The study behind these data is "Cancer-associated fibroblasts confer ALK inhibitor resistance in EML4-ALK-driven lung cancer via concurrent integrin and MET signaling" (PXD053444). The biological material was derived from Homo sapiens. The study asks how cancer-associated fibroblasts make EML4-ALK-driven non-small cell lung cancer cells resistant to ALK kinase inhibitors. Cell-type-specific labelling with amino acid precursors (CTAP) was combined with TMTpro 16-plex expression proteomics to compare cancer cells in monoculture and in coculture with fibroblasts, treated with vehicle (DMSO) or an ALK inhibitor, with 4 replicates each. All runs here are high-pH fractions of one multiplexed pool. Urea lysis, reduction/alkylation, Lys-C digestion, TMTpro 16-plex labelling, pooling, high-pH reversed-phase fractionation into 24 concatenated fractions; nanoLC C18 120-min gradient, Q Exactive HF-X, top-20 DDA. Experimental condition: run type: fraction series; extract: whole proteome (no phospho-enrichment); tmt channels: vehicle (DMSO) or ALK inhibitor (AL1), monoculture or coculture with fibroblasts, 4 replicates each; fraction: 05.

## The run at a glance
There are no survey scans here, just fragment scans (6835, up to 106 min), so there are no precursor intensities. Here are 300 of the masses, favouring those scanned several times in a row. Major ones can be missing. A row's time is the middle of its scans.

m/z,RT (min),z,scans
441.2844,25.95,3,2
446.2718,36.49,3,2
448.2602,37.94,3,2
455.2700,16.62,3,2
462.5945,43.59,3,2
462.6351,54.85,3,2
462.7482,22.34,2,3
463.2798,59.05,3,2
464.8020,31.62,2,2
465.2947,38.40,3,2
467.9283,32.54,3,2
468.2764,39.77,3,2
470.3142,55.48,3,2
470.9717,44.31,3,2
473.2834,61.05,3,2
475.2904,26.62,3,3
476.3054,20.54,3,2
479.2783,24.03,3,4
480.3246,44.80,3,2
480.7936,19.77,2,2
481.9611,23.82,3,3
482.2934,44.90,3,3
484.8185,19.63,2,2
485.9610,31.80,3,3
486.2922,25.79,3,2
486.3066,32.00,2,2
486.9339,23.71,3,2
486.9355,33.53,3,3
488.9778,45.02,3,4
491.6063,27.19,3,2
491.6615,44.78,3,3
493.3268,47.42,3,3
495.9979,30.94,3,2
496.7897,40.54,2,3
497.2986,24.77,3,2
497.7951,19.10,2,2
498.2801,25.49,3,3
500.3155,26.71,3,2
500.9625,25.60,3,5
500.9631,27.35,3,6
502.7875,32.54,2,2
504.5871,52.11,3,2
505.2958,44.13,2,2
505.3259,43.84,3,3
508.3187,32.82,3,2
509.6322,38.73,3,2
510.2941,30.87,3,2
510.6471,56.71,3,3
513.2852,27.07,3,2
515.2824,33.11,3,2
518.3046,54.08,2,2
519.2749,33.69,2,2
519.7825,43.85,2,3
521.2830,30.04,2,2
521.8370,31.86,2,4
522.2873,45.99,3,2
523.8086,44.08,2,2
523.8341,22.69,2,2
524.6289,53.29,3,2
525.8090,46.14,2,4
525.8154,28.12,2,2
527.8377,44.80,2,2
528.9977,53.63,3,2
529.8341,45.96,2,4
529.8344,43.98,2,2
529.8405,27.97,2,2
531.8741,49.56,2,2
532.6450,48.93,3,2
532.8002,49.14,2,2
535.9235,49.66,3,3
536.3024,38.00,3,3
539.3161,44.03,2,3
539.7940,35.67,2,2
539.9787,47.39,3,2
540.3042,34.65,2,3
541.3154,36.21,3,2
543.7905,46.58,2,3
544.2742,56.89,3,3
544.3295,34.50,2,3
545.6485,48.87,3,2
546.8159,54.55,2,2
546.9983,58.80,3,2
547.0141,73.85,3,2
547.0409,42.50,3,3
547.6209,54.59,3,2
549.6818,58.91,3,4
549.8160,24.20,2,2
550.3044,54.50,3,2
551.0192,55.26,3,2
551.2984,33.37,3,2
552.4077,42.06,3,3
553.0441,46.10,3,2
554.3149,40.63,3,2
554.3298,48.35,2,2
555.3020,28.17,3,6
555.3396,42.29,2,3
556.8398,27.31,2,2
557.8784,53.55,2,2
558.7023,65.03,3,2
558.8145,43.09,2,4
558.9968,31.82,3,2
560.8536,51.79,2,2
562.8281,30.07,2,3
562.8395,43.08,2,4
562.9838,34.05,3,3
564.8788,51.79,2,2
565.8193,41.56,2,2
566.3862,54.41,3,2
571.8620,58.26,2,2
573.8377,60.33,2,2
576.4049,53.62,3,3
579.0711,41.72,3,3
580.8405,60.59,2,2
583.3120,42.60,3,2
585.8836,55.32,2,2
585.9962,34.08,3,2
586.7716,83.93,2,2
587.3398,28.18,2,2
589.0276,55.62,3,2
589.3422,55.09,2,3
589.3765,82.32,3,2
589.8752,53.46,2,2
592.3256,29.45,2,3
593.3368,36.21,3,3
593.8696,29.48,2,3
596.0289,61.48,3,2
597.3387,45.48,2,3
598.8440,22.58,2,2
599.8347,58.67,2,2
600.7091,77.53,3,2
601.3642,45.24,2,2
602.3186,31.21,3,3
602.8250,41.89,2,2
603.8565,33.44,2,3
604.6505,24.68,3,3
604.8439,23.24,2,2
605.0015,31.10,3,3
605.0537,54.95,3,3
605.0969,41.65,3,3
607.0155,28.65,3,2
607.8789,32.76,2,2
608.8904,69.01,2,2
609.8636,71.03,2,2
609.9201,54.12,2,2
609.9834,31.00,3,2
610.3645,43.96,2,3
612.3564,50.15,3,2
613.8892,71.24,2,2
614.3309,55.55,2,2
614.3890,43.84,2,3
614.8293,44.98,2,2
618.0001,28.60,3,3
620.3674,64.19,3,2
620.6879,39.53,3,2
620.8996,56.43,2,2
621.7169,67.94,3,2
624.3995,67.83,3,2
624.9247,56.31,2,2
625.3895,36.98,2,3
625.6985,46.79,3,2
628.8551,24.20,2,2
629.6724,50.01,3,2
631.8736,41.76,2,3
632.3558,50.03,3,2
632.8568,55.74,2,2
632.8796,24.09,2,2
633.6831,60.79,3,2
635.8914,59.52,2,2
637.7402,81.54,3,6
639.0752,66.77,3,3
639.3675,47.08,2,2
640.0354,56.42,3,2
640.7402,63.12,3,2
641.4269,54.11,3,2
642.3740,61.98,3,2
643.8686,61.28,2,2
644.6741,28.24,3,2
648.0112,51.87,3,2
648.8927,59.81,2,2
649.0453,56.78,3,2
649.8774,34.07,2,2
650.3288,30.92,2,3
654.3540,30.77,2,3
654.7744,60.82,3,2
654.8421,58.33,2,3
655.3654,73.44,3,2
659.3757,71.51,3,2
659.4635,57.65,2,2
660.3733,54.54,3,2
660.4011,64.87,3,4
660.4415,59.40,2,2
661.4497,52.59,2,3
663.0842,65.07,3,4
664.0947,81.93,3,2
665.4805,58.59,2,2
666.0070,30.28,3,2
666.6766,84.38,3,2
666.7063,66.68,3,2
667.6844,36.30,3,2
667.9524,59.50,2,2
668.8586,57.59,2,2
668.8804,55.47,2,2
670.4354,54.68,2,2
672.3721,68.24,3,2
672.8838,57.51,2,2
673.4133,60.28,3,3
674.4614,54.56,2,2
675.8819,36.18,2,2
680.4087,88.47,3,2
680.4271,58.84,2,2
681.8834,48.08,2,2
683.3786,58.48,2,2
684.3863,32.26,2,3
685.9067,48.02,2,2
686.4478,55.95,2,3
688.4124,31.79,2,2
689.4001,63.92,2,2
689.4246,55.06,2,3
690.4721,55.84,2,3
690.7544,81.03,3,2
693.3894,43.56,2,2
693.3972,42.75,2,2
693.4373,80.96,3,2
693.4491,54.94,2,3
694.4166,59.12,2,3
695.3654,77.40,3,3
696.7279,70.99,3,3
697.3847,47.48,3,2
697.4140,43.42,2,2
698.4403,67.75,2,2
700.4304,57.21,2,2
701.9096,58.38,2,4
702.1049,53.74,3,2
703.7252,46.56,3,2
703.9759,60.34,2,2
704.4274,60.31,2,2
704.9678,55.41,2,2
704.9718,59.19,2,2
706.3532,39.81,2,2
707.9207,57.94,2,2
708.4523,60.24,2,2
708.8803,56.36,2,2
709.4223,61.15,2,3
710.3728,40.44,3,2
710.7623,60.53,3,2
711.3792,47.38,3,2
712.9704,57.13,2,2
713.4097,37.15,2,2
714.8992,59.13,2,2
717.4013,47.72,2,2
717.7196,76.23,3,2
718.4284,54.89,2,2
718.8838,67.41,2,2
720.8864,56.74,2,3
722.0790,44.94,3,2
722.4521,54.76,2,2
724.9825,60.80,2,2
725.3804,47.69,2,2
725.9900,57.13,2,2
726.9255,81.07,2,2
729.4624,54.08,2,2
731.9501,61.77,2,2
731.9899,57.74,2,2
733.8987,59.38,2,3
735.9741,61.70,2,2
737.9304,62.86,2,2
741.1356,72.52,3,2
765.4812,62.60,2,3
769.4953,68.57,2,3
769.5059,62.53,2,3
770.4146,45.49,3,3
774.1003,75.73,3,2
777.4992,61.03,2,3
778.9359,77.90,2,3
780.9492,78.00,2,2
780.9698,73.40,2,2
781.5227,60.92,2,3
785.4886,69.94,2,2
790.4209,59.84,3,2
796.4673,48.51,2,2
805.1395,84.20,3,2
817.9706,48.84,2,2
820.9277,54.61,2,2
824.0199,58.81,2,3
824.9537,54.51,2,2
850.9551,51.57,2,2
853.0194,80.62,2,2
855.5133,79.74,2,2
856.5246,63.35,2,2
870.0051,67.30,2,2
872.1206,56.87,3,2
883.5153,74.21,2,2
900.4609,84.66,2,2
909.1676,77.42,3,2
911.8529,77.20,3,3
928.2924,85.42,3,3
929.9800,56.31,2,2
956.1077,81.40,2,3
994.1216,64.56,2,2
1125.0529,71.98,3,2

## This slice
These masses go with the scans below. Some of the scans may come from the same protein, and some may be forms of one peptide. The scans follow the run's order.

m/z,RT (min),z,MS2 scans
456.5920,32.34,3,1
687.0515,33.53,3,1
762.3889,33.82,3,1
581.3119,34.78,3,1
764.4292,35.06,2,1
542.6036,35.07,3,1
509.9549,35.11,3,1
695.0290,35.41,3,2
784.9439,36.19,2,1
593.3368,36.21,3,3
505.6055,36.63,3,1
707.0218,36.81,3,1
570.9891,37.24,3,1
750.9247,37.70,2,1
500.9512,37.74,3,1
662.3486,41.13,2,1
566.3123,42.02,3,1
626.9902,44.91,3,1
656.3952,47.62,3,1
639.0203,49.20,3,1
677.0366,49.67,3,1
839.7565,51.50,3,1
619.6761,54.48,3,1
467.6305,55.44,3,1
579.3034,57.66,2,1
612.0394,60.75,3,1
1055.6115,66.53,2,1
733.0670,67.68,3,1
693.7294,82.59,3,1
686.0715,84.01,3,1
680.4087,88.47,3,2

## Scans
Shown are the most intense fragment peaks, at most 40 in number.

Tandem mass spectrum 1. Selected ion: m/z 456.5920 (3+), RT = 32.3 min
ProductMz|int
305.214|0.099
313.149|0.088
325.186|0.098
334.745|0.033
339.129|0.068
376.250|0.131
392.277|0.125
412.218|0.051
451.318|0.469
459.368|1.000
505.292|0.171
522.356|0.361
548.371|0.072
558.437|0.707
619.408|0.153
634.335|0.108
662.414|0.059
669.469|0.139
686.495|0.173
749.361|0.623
Peptide candidates:
* [+304.2071]-AEEDPAK[+304.2071] - 0.99
Protein: Phosphatidylinositol transfer protein alpha isoform (PITPNA, Q00169)
Assigned peaks: 451.318 = y1, 522.356 = y2, 619.408 = y3, 376.250 = b1, 505.292 = b2, 634.335 = b3, 749.361 = b4, 305.214 = tag ion

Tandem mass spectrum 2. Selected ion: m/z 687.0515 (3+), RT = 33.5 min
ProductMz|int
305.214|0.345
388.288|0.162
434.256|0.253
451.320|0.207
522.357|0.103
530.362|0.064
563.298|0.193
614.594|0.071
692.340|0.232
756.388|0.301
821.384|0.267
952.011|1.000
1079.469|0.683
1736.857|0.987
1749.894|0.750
Peptide candidates:
* [+304.2071]-EEEEEEK[+304.2071]PK[+304.2071] - 0.99
Protein: Caldesmon (CALD1, Q05682)
Assigned peaks: 451.320 = y1, 434.256 = b1, 563.298 = b2, 692.340 = b3, 821.384 = b4, 1079.469 = b6, 756.388 = b7^2, 530.362 = y2-18, 305.214 = tag ion

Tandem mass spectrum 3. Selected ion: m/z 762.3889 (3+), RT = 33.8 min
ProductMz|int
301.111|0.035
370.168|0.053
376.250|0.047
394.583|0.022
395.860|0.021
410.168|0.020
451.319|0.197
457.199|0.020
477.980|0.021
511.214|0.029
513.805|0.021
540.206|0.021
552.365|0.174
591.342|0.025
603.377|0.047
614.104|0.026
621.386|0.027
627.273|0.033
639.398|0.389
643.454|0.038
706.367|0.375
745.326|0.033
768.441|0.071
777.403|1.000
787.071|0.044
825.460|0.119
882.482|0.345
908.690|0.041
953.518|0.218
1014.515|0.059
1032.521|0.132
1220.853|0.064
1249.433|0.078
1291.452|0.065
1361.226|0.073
Peptide candidates:
* [+304.2071]-AGGTDAPSANGEAGGESTK[+304.2071] - 0.99
Protein: DnaJ homolog subfamily B member 12 (DNAJB12, Q9NXW2)
Assigned peaks: 451.319 = y1, 552.365 = y2, 639.398 = y3, 768.441 = y4, 825.460 = y5, 882.482 = y6, 953.518 = y7, 376.250 = b1, 591.342 = b4, 706.367 = b5, 777.403 = b6, 1032.521 = b9, 621.386 = y3-18, 1014.515 = b9-18, 301.111 = int(NGE), 370.168 = int(PSAN)

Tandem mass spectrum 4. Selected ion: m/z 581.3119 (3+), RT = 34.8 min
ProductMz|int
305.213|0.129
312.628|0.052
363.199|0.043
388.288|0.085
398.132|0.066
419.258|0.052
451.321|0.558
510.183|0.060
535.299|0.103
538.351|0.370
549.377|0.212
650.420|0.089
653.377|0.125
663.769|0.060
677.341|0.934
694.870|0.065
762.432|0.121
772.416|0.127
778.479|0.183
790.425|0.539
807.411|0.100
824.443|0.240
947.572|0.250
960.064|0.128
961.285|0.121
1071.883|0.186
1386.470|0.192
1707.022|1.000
Peptide candidates:
* [+304.2071]-NEELQGNDSK[+304.2071] - 0.99
Protein: Zinc finger MYM-type protein 2 (ZMYM2, Q9UBW7)
Assigned peaks: 451.321 = y1, 538.351 = y2, 653.377 = y3, 824.443 = y5, 419.258 = b1, 677.341 = b3, 790.425 = b4, 807.411 = y5-17, 772.416 = b4-18, 762.432 = a4, 305.213 = tag ion

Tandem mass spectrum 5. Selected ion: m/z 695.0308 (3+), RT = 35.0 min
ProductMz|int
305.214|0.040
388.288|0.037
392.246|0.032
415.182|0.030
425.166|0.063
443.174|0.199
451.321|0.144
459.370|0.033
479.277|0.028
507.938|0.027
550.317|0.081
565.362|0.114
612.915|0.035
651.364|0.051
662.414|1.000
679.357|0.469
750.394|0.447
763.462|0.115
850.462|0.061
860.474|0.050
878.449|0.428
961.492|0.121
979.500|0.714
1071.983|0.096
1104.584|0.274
Peptide candidates:
* [+304.2071]-SSAEAQTPEDTPNK[+304.2071] - 0.99
Protein: Trans-Golgi network integral membrane protein 2 (TGOLN2, O43493)
Assigned peaks: 451.321 = y1, 565.362 = y2, 662.414 = y3, 763.462 = y4, 1104.584 = y7, 392.246 = b1, 479.277 = b2, 550.317 = b3, 679.357 = b4, 750.394 = b5, 878.449 = b6, 979.500 = b7, 860.474 = y5-18, 961.492 = b7-18, 651.364 = a4, 850.462 = a6, 443.174 = int(TPED), 305.214 = tag ion

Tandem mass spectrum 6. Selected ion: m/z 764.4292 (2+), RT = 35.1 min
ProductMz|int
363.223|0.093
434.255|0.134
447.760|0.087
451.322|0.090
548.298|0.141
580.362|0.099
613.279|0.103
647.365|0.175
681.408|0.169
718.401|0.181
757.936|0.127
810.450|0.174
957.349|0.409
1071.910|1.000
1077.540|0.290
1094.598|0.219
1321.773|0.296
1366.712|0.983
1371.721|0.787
Peptide candidates:
* [+304.2071]-ENVAETEK[+304.2071] - 0.98
Protein: Protein MGARP (MGARP, Q8TDB4)
Assigned peaks: 451.322 = y1, 580.362 = y2, 681.408 = y3, 810.450 = y4, 1094.598 = y7, 434.255 = b1, 548.298 = b2, 647.365 = b3, 718.401 = b4, 1077.540 = b7

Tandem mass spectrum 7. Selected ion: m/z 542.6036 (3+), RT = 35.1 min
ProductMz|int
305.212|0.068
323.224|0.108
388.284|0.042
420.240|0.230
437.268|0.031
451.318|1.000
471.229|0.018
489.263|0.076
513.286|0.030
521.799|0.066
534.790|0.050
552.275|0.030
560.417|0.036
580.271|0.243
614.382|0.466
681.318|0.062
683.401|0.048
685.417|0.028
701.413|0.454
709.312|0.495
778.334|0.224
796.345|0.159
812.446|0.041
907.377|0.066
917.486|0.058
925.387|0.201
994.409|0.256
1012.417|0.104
Peptide candidates:
* [+304.2071]-DC[+57.0215]ESESYK[+304.2071] - 0.99
Protein: Isoform 3 of SUN domain-containing protein 1 (SUN1, O94901-3) (or a close relative)
Assigned peaks: 451.318 = y1, 614.382 = y2, 701.413 = y3, 917.486 = y5, 420.240 = b1, 580.271 = b2, 709.312 = b3, 796.345 = b4, 925.387 = b5, 1012.417 = b6, 683.401 = y3-18, 812.446 = y4-18, 778.334 = b4-18, 907.377 = b5-18, 994.409 = b6-18, 552.275 = a2, 681.318 = a3, 305.212 = tag ion

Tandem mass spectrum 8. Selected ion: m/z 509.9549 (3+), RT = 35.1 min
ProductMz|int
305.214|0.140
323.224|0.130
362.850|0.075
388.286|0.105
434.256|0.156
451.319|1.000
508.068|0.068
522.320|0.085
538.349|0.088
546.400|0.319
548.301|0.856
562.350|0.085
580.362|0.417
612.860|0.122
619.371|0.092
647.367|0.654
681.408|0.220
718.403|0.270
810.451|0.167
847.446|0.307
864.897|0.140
The same neutral mass as scan 6, at another charge and at about the same time. Shared peaks include scan 6's b1, b2, b3, b4, y1, y2, y3 and y4.
Peptide candidates:
* [+304.2071]-ENVAETEK[+304.2071] - 0.99
Protein: Protein MGARP (MGARP, Q8TDB4)
Assigned peaks: 451.319 = y1, 580.362 = y2, 681.408 = y3, 810.451 = y4, 434.256 = b1, 548.301 = b2, 647.367 = b3, 718.403 = b4, 847.446 = b5, 562.350 = y2-18, 619.371 = a3, 305.214 = tag ion

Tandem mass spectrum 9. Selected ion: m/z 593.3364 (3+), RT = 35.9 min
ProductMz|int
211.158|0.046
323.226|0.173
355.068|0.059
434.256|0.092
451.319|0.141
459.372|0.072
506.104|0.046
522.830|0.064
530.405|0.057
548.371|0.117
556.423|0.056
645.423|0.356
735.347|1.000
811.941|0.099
Peptide candidates:
* [+304.2071]-EGEDERLPPK[+304.2071] - 0.99
Protein: CXADR-like membrane protein (CLMP, Q9H6B4)
Assigned peaks: 451.319 = y1, 548.371 = y2, 645.423 = y3, 434.256 = b1, 735.347 = b4

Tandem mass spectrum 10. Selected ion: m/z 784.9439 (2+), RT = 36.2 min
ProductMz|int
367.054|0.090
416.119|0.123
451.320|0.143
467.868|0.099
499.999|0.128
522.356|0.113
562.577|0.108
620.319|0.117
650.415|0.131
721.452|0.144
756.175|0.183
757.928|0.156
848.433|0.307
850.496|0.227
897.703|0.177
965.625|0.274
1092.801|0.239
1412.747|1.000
Peptide candidates:
* [+304.2071]-GEEVEAGAAK[+304.2071] - 0.99
Protein: Inositol 1,4,5-trisphosphate-gated calcium channel ITPR3 (ITPR3, Q14573)
Assigned peaks: 451.320 = y1, 522.356 = y2, 650.415 = y4, 721.452 = y5, 850.496 = y6, 620.319 = b3, 848.433 = b5

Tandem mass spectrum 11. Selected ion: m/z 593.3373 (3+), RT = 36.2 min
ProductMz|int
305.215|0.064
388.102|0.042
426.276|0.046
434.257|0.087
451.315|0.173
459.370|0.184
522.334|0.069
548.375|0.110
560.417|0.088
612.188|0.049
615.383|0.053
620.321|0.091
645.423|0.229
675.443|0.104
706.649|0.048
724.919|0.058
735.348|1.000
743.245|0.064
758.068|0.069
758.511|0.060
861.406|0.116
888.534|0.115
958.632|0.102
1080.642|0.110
Same precursor as scan 9 and at about the same time. Recurring here: scan 9's b1, b4, y1, y2 and y3.
Peptide candidates:
* [+304.2071]-EGEDERLPPK[+304.2071] - 0.99
Protein: CXADR-like membrane protein (CLMP, Q9H6B4)
Assigned peaks: 451.315 = y1, 548.375 = y2, 645.423 = y3, 758.511 = y4, 522.334 = y6^2, 434.257 = b1, 620.321 = b3, 735.348 = b4, 305.215 = tag ion

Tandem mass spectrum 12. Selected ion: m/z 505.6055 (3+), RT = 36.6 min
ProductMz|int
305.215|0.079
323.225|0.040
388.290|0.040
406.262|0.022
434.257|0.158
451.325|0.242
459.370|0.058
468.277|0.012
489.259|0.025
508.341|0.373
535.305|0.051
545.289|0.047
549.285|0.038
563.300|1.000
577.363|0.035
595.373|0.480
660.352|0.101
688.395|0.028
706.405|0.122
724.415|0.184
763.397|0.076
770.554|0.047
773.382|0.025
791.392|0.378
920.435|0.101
Peptide candidates:
* [+304.2071]-EEPMESGK[+304.2071] - 0.99
Protein: Anoctamin-10 (ANO10, Q9NW15)
Assigned peaks: 451.325 = y1, 508.341 = y2, 595.373 = y3, 724.415 = y4, 434.257 = b1, 563.300 = b2, 660.352 = b3, 791.392 = b4, 920.435 = b5, 577.363 = y3-18, 706.405 = y4-18, 545.289 = b2-18, 773.382 = b4-18, 406.262 = a1, 535.305 = a2, 763.397 = a4, 305.215 = tag ion

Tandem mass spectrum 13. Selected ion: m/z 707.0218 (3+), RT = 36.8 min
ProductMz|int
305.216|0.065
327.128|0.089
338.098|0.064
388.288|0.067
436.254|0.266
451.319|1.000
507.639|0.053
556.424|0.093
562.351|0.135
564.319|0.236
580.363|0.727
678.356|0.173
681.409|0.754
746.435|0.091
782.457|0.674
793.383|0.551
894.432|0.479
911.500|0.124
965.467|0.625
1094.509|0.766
Peptide candidates:
* [+304.2071]-MQNDTAENETTEK[+304.2071] - 0.99
Protein: Caldesmon (CALD1, Q05682)
Assigned peaks: 451.319 = y1, 580.363 = y2, 681.409 = y3, 782.457 = y4, 911.500 = y5, 436.254 = b1, 564.319 = b2, 678.356 = b3, 793.383 = b4, 894.432 = b5, 965.467 = b6, 1094.509 = b7, 562.351 = y2-18, 305.216 = tag ion

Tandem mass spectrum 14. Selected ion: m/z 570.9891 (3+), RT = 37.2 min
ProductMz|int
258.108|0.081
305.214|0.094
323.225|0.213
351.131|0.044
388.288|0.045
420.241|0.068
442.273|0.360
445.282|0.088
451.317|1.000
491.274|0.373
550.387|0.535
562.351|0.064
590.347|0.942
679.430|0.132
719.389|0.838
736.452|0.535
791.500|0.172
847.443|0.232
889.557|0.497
Peptide candidates:
* [+304.2071]-DAVEQQGEVK[+304.2071] - 0.99
Protein: Cell growth-regulating nucleolar protein (LYAR, Q9NX58)
Assigned peaks: 451.317 = y1, 550.387 = y2, 679.430 = y3, 736.452 = y4, 420.241 = b1, 491.274 = b2, 590.347 = b3, 719.389 = b4, 847.443 = b5, 562.351 = a3, 258.108 = int(EQ), 305.214 = tag ion

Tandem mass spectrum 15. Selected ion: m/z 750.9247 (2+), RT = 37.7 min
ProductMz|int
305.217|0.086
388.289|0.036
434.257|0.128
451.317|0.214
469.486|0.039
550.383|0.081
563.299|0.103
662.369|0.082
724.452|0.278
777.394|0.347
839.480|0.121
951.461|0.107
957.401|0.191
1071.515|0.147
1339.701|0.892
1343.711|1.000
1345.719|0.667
Peptide candidates:
* [+304.2071]-EEVDSSVK[+304.2071] - 0.99
Protein: SPATS2-like protein (SPATS2L, Q9NUQ6)
Assigned peaks: 451.317 = y1, 550.383 = y2, 724.452 = y4, 839.480 = y5, 434.257 = b1, 563.299 = b2, 662.369 = b3, 777.394 = b4, 951.461 = b6, 305.217 = tag ion

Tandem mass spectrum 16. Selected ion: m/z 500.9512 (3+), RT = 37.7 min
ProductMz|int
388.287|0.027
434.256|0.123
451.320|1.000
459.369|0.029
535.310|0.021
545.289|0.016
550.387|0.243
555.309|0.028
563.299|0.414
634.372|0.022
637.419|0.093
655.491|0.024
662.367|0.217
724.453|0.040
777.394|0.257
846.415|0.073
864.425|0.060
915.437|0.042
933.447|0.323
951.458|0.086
The same neutral mass as scan 15, at another charge and at about the same time. The peaks in common include scan 15's b1, b2, b3, b4, b6, y1, y2 and y4.
Peptide candidates:
* [+304.2071]-EEVDSSVK[+304.2071] - 0.99
Protein: SPATS2-like protein (SPATS2L, Q9NUQ6)
Assigned peaks: 451.320 = y1, 550.387 = y2, 637.419 = y3, 724.453 = y4, 434.256 = b1, 563.299 = b2, 662.367 = b3, 777.394 = b4, 864.425 = b5, 951.458 = b6, 545.289 = b2-18, 846.415 = b5-18, 933.447 = b6-18, 634.372 = a3

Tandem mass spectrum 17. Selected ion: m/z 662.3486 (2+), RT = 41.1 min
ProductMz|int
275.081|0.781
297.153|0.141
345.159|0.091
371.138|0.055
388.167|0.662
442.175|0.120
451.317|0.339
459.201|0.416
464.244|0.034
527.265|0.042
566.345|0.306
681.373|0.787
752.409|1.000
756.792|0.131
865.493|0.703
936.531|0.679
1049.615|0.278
Peptide candidates:
* NC[+57.0215]LALADDK[+304.2071] - 0.99
Protein: Core histone macro-H2A.1 (MACROH2A1, O75367)
Assigned peaks: 451.317 = y1, 566.345 = y2, 681.373 = y3, 752.409 = y4, 865.493 = y5, 936.531 = y6, 1049.615 = y7, 275.081 = b2, 388.167 = b3, 459.201 = b4, 371.138 = b3-17, 442.175 = b4-17, 345.159 = int(C[+57.0215]LA)

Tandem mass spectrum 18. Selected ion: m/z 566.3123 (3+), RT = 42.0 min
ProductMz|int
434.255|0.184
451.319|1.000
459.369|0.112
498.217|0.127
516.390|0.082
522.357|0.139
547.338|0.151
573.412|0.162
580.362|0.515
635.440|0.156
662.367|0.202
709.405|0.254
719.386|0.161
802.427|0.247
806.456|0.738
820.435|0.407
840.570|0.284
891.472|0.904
Peptide candidates:
* [+304.2071]-ELN[+0.9840]GTAPEEK[+304.2071] - 0.99
Protein: Phospholipase A-2-activating protein (PLAA, Q9Y263)
Assigned peaks: 451.319 = y1, 580.362 = y2, 709.405 = y3, 806.456 = y4, 434.255 = b1, 547.338 = b2, 662.367 = b3, 719.386 = b4, 820.435 = b5, 891.472 = b6, 802.427 = b5-18

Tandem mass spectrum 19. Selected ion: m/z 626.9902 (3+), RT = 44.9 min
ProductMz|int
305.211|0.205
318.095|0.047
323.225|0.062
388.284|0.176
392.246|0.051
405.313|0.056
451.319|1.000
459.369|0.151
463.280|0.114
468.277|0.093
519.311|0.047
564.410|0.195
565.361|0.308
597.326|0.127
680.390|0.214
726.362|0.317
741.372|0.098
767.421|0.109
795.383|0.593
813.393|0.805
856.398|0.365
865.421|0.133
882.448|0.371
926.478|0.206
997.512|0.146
Peptide candidates:
* [+304.2071]-YEESLADSDNK[+304.2071] - 0.99
Protein: Nipped-B-like protein (NIPBL, Q6KC79)
Assigned peaks: 451.319 = y1, 565.361 = y2, 680.390 = y3, 767.421 = y4, 882.448 = y5, 468.277 = b1, 597.326 = b2, 726.362 = b3, 813.393 = b4, 926.478 = b5, 997.512 = b6, 865.421 = y5-17, 795.383 = b4-18, 318.095 = int(DSD)

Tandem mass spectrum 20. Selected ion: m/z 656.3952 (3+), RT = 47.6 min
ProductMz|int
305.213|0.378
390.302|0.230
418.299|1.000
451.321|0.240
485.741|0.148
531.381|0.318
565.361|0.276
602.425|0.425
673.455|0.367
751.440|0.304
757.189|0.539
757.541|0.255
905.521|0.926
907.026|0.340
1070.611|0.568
Peptide candidates:
* [+304.2071]-LIAAQTGTRWNK[+304.2071] - 0.99
Protein: Ubiquitin-like protein 5 (UBL5, Q9BZL1)
Assigned peaks: 451.321 = y1, 565.361 = y2, 751.440 = y3, 418.299 = b1, 531.381 = b2, 673.455 = b4, 390.302 = a1, 305.213 = tag ion

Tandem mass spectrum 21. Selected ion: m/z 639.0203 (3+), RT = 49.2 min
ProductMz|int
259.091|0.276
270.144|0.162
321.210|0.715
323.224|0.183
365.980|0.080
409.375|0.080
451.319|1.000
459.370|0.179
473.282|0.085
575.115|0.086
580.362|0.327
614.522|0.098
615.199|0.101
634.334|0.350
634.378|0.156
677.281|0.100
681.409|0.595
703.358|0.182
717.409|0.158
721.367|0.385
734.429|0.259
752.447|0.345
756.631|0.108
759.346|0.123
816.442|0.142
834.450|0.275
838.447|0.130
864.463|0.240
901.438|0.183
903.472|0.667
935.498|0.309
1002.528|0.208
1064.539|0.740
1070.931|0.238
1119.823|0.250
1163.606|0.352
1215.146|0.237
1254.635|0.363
Peptide candidates:
* [+304.2071]-ESLTEAEVATEK[+304.2071] - 0.99
Protein: DNA ligase 1 (LIG1, P18858)
Assigned peaks: 451.319 = y1, 580.362 = y2, 681.409 = y3, 752.447 = y4, 634.378 = b3, 864.463 = b5, 935.498 = b6, 1064.539 = b7, 1163.606 = b8, 734.429 = y4-18, 717.409 = b4-18

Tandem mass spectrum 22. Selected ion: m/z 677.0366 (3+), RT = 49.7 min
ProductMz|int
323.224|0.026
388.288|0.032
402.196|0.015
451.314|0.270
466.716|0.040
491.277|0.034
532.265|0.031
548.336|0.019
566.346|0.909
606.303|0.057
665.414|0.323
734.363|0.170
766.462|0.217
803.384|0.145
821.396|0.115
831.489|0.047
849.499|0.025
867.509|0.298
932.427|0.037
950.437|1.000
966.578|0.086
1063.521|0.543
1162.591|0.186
Peptide candidates:
* [+304.2071]-GEDQSELVTTVDK[+304.2071] - 0.99
Protein: LEM domain-containing protein 2 (LEMD2, Q8NC56)
Assigned peaks: 451.314 = y1, 566.346 = y2, 665.414 = y3, 766.462 = y4, 867.509 = y5, 966.578 = y6, 491.277 = b2, 606.303 = b3, 734.363 = b4, 821.396 = b5, 950.437 = b6, 1063.521 = b7, 1162.591 = b8, 548.336 = y2-18, 849.499 = y5-18, 803.384 = b5-18, 932.427 = b6-18

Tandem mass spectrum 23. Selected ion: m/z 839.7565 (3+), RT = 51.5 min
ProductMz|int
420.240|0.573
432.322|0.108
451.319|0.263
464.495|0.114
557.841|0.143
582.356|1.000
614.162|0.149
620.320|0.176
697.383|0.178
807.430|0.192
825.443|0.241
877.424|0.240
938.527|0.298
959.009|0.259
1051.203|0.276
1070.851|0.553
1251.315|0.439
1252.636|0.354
Peptide candidates:
* [+304.2071]-DAEQESQMRAEIQDMK[+304.2071] - 0.99
Protein: Guided entry of tail-anchored proteins factor 1 (GET1, O00258)
Assigned peaks: 451.319 = y1, 582.356 = y2, 697.383 = y3, 825.443 = y4, 938.527 = y5, 420.240 = b1, 620.320 = b3, 877.424 = b5, 807.430 = y4-18

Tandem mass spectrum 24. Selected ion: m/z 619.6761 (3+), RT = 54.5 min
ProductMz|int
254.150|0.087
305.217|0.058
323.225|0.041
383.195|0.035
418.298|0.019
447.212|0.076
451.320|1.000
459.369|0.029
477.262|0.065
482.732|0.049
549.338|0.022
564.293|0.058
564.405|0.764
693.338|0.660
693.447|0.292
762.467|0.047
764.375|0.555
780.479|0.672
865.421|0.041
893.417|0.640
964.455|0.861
Peptide candidates:
* [+304.2071]-GDSEAEALSEIK[+304.2071] - 0.99
Protein: FK506-binding protein 15 (FKBP15, Q5T1M5)
Assigned peaks: 451.320 = y1, 564.405 = y2, 693.447 = y3, 780.479 = y4, 477.262 = b2, 564.293 = b3, 693.338 = b4, 764.375 = b5, 893.417 = b6, 964.455 = b7, 762.467 = y4-18, 865.421 = a6

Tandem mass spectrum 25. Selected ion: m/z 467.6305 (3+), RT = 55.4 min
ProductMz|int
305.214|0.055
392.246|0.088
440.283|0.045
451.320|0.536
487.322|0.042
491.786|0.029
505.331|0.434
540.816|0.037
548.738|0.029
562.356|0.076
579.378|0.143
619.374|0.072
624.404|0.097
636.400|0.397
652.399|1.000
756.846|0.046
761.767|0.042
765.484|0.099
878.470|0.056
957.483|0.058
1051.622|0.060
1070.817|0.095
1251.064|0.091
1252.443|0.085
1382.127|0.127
Peptide candidates:
* [+304.2071]-SLFLGQK[+304.2071] - 0.99
Protein: Core histone macro-H2A.1 (MACROH2A1, O75367)
Assigned peaks: 451.320 = y1, 579.378 = y2, 636.400 = y3, 392.246 = b1, 505.331 = b2, 652.399 = b3, 765.484 = b4, 562.356 = y2-17, 619.374 = y3-17, 487.322 = b2-18, 624.404 = a3, 305.214 = tag ion

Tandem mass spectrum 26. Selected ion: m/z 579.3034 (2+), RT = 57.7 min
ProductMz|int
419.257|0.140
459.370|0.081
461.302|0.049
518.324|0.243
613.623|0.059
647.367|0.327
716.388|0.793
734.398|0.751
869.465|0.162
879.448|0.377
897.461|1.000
Peptide candidates:
* [+304.2071]-NVESYLE - 0.98
Protein: Ectopic P granules protein 5 homolog (EPG5, Q9HCE0) (or a close relative)
Assigned peaks: 419.257 = b1, 518.324 = b2, 647.367 = b3, 734.398 = b4, 897.461 = b5, 716.388 = b4-18, 879.448 = b5-18, 869.465 = a5

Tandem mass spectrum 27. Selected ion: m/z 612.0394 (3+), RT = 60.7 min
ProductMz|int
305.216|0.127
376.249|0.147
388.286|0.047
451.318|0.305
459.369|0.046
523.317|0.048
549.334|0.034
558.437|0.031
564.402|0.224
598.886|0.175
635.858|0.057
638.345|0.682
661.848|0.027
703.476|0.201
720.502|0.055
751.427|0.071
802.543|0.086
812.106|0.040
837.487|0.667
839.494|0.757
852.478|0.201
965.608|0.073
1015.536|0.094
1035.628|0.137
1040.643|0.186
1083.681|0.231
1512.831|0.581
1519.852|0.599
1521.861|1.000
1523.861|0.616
Peptide candidates:
* [+304.2071]-AFDITYVRLK[+304.2071] - 0.99
Protein: Laminin subunit gamma-1 (LAMC1, P11047)
Assigned peaks: 451.318 = y1, 564.402 = y2, 720.502 = y3, 1083.681 = y6, 598.886 = y7^2, 376.249 = b1, 523.317 = b2, 638.345 = b3, 751.427 = b4, 852.478 = b5, 1015.536 = b6, 635.858 = b8^2, 703.476 = y3-17, 802.543 = y4-17, 965.608 = y5-17

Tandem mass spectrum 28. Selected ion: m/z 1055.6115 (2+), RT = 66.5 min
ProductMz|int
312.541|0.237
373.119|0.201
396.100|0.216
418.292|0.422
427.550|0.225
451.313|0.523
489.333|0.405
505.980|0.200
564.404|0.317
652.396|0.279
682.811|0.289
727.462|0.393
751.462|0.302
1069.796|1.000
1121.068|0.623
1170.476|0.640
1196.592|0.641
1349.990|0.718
Peptide candidates:
* [+304.2071]-LAYVYQNNIYLK[+304.2071] - 0.99
Protein: Prolyl endopeptidase FAP (FAP, Q12884)
Assigned peaks: 451.313 = y1, 564.404 = y2, 727.462 = y3, 418.292 = b1, 489.333 = b2, 652.396 = b3, 751.462 = b4

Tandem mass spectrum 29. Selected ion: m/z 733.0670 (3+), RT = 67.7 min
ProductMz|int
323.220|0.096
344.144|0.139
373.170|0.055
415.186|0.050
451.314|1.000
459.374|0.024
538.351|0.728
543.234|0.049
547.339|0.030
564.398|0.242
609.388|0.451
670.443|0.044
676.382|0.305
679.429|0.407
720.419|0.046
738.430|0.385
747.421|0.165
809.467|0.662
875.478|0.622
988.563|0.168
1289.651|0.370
Peptide candidates:
* [+304.2071]-ELEAQLDDAVAEASK[+304.2071] - 0.99
Protein: Serine/threonine-protein kinase MRCK beta (CDC42BPB, Q9Y5S2)
Assigned peaks: 451.314 = y1, 538.351 = y2, 609.388 = y3, 738.430 = y4, 809.467 = y5, 547.339 = b2, 676.382 = b3, 747.421 = b4, 875.478 = b5, 988.563 = b6, 1289.651 = b9, 720.419 = y4-18, 344.144 = int(LDD)

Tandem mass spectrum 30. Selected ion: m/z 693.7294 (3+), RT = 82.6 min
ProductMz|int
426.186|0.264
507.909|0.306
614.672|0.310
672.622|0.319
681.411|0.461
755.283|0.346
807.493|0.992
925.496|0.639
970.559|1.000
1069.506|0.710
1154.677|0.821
Peptide candidates:
* [+304.2071]-FLLEYIAPM[+15.9949]TEK[+304.2071] - 0.90
Protein: Procollagen-lysine,2-oxoglutarate 5-dioxygenase 1 (PLOD1, Q02809)
Assigned peaks: 681.411 = y3, 925.496 = y5, 807.493 = b4, 970.559 = b5, 1154.677 = b7

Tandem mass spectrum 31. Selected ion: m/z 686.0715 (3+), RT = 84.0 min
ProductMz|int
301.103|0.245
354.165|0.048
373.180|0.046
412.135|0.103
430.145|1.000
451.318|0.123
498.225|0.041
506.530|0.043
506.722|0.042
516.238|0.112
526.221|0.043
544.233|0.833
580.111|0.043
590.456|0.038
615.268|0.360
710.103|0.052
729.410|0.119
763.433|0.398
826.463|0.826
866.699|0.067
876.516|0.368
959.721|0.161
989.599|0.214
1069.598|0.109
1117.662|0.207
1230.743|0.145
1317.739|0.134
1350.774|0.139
Peptide candidates:
* [+304.2071]-VMLDLLQIPYDK[+304.2071] - 0.99
Protein: Inositol 1,4,5-trisphosphate-gated calcium channel ITPR3 (ITPR3, Q14573)
Assigned peaks: 451.318 = y1, 729.410 = y3, 826.463 = y4, 763.433 = b4, 876.516 = b5, 989.599 = b6, 1117.662 = b7, 1230.743 = b8

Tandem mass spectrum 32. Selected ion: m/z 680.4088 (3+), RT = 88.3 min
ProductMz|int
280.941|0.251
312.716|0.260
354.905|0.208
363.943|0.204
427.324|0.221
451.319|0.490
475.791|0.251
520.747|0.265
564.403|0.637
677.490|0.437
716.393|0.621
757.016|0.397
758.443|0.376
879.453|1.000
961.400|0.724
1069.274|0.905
Peptide candidates:
* [+304.2071]-TFYYLEQLILK[+304.2071] - 0.99
Protein: 60S ribosomal export protein NMD3 (NMD3, Q96D46)
Assigned peaks: 451.319 = y1, 564.403 = y2, 677.490 = y3, 716.393 = b3, 879.453 = b4

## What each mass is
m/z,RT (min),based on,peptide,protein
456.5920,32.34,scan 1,[+304.2071]-AEEDPAK[+304.2071],PITPNA
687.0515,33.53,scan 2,[+304.2071]-EEEEEEK[+304.2071]PK[+304.2071],CALD1
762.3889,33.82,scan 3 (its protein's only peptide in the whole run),[+304.2071]-AGGTDAPSANGEAGGESTK[+304.2071],DNAJB12 (rests on one peptide)
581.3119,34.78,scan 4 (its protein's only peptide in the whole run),[+304.2071]-NEELQGNDSK[+304.2071],ZMYM2 (rests on one peptide)
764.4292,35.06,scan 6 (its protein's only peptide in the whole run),[+304.2071]-ENVAETEK[+304.2071],MGARP (rests on one peptide)
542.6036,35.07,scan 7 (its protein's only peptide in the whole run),[+304.2071]-DC[+57.0215]ESESYK[+304.2071],SUN1 (or a close relative) (rests on one peptide)
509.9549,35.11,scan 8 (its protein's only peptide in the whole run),[+304.2071]-ENVAETEK[+304.2071],MGARP (rests on one peptide)
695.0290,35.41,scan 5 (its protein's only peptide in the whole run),[+304.2071]-SSAEAQTPEDTPNK[+304.2071],TGOLN2 (rests on one peptide)
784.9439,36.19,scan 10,[+304.2071]-GEEVEAGAAK[+304.2071],ITPR3
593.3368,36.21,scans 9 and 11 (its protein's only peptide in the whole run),[+304.2071]-EGEDERLPPK[+304.2071],CLMP (rests on one peptide)
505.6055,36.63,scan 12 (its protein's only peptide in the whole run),[+304.2071]-EEPMESGK[+304.2071],ANO10 (rests on one peptide)
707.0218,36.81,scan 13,[+304.2071]-MQNDTAENETTEK[+304.2071],CALD1
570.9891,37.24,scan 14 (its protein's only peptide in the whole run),[+304.2071]-DAVEQQGEVK[+304.2071],LYAR (rests on one peptide)
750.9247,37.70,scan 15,[+304.2071]-EEVDSSVK[+304.2071],SPATS2L
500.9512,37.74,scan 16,[+304.2071]-EEVDSSVK[+304.2071],SPATS2L
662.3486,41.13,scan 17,NC[+57.0215]LALADDK[+304.2071],MACROH2A1
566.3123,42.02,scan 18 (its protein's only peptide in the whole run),[+304.2071]-ELN[+0.9840]GTAPEEK[+304.2071],PLAA (rests on one peptide)
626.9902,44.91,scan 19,[+304.2071]-YEESLADSDNK[+304.2071],NIPBL
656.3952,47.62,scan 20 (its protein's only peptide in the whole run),[+304.2071]-LIAAQTGTRWNK[+304.2071],UBL5 (rests on one peptide)
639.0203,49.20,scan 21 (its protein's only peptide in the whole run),[+304.2071]-ESLTEAEVATEK[+304.2071],LIG1 (rests on one peptide)
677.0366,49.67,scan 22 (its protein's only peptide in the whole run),[+304.2071]-GEDQSELVTTVDK[+304.2071],LEMD2 (rests on one peptide)
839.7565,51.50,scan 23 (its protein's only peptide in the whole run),[+304.2071]-DAEQESQMRAEIQDMK[+304.2071],GET1 (rests on one peptide)
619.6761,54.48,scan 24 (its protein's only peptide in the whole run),[+304.2071]-GDSEAEALSEIK[+304.2071],FKBP15 (rests on one peptide)
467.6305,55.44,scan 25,[+304.2071]-SLFLGQK[+304.2071],MACROH2A1
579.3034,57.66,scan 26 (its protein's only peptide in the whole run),[+304.2071]-NVESYLE,EPG5 (or a close relative) (rests on one peptide)
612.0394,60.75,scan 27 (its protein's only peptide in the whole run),[+304.2071]-AFDITYVRLK[+304.2071],LAMC1 (rests on one peptide)
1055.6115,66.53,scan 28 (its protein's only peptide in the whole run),[+304.2071]-LAYVYQNNIYLK[+304.2071],FAP (rests on one peptide)
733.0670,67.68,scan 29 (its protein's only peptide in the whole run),[+304.2071]-ELEAQLDDAVAEASK[+304.2071],CDC42BPB (rests on one peptide)
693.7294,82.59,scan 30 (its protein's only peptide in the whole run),[+304.2071]-FLLEYIAPM[+15.9949]TEK[+304.2071],PLOD1 (rests on one peptide)
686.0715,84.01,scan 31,[+304.2071]-VMLDLLQIPYDK[+304.2071],ITPR3
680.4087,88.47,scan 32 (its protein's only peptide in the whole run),[+304.2071]-TFYYLEQLILK[+304.2071],NMD3 (rests on one peptide)

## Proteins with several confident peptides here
- Scans 2 and 13: 2 peptides of Caldesmon (CALD1, Q05682). These scans cover residues 137-149 and 191-199 of its 793 residues.
- Scans 10 and 31: 2 peptides of Inositol 1,4,5-trisphosphate-gated calcium channel ITPR3 (ITPR3, Q14573). These scans cover residues 1136-1145 and 1205-1216 of its 2671 residues.
- Scans 17 and 25: 2 peptides of Core histone macro-H2A.1 (MACROH2A1, O75367). These scans cover residues 190-196 and 293-301 of its 369 residues.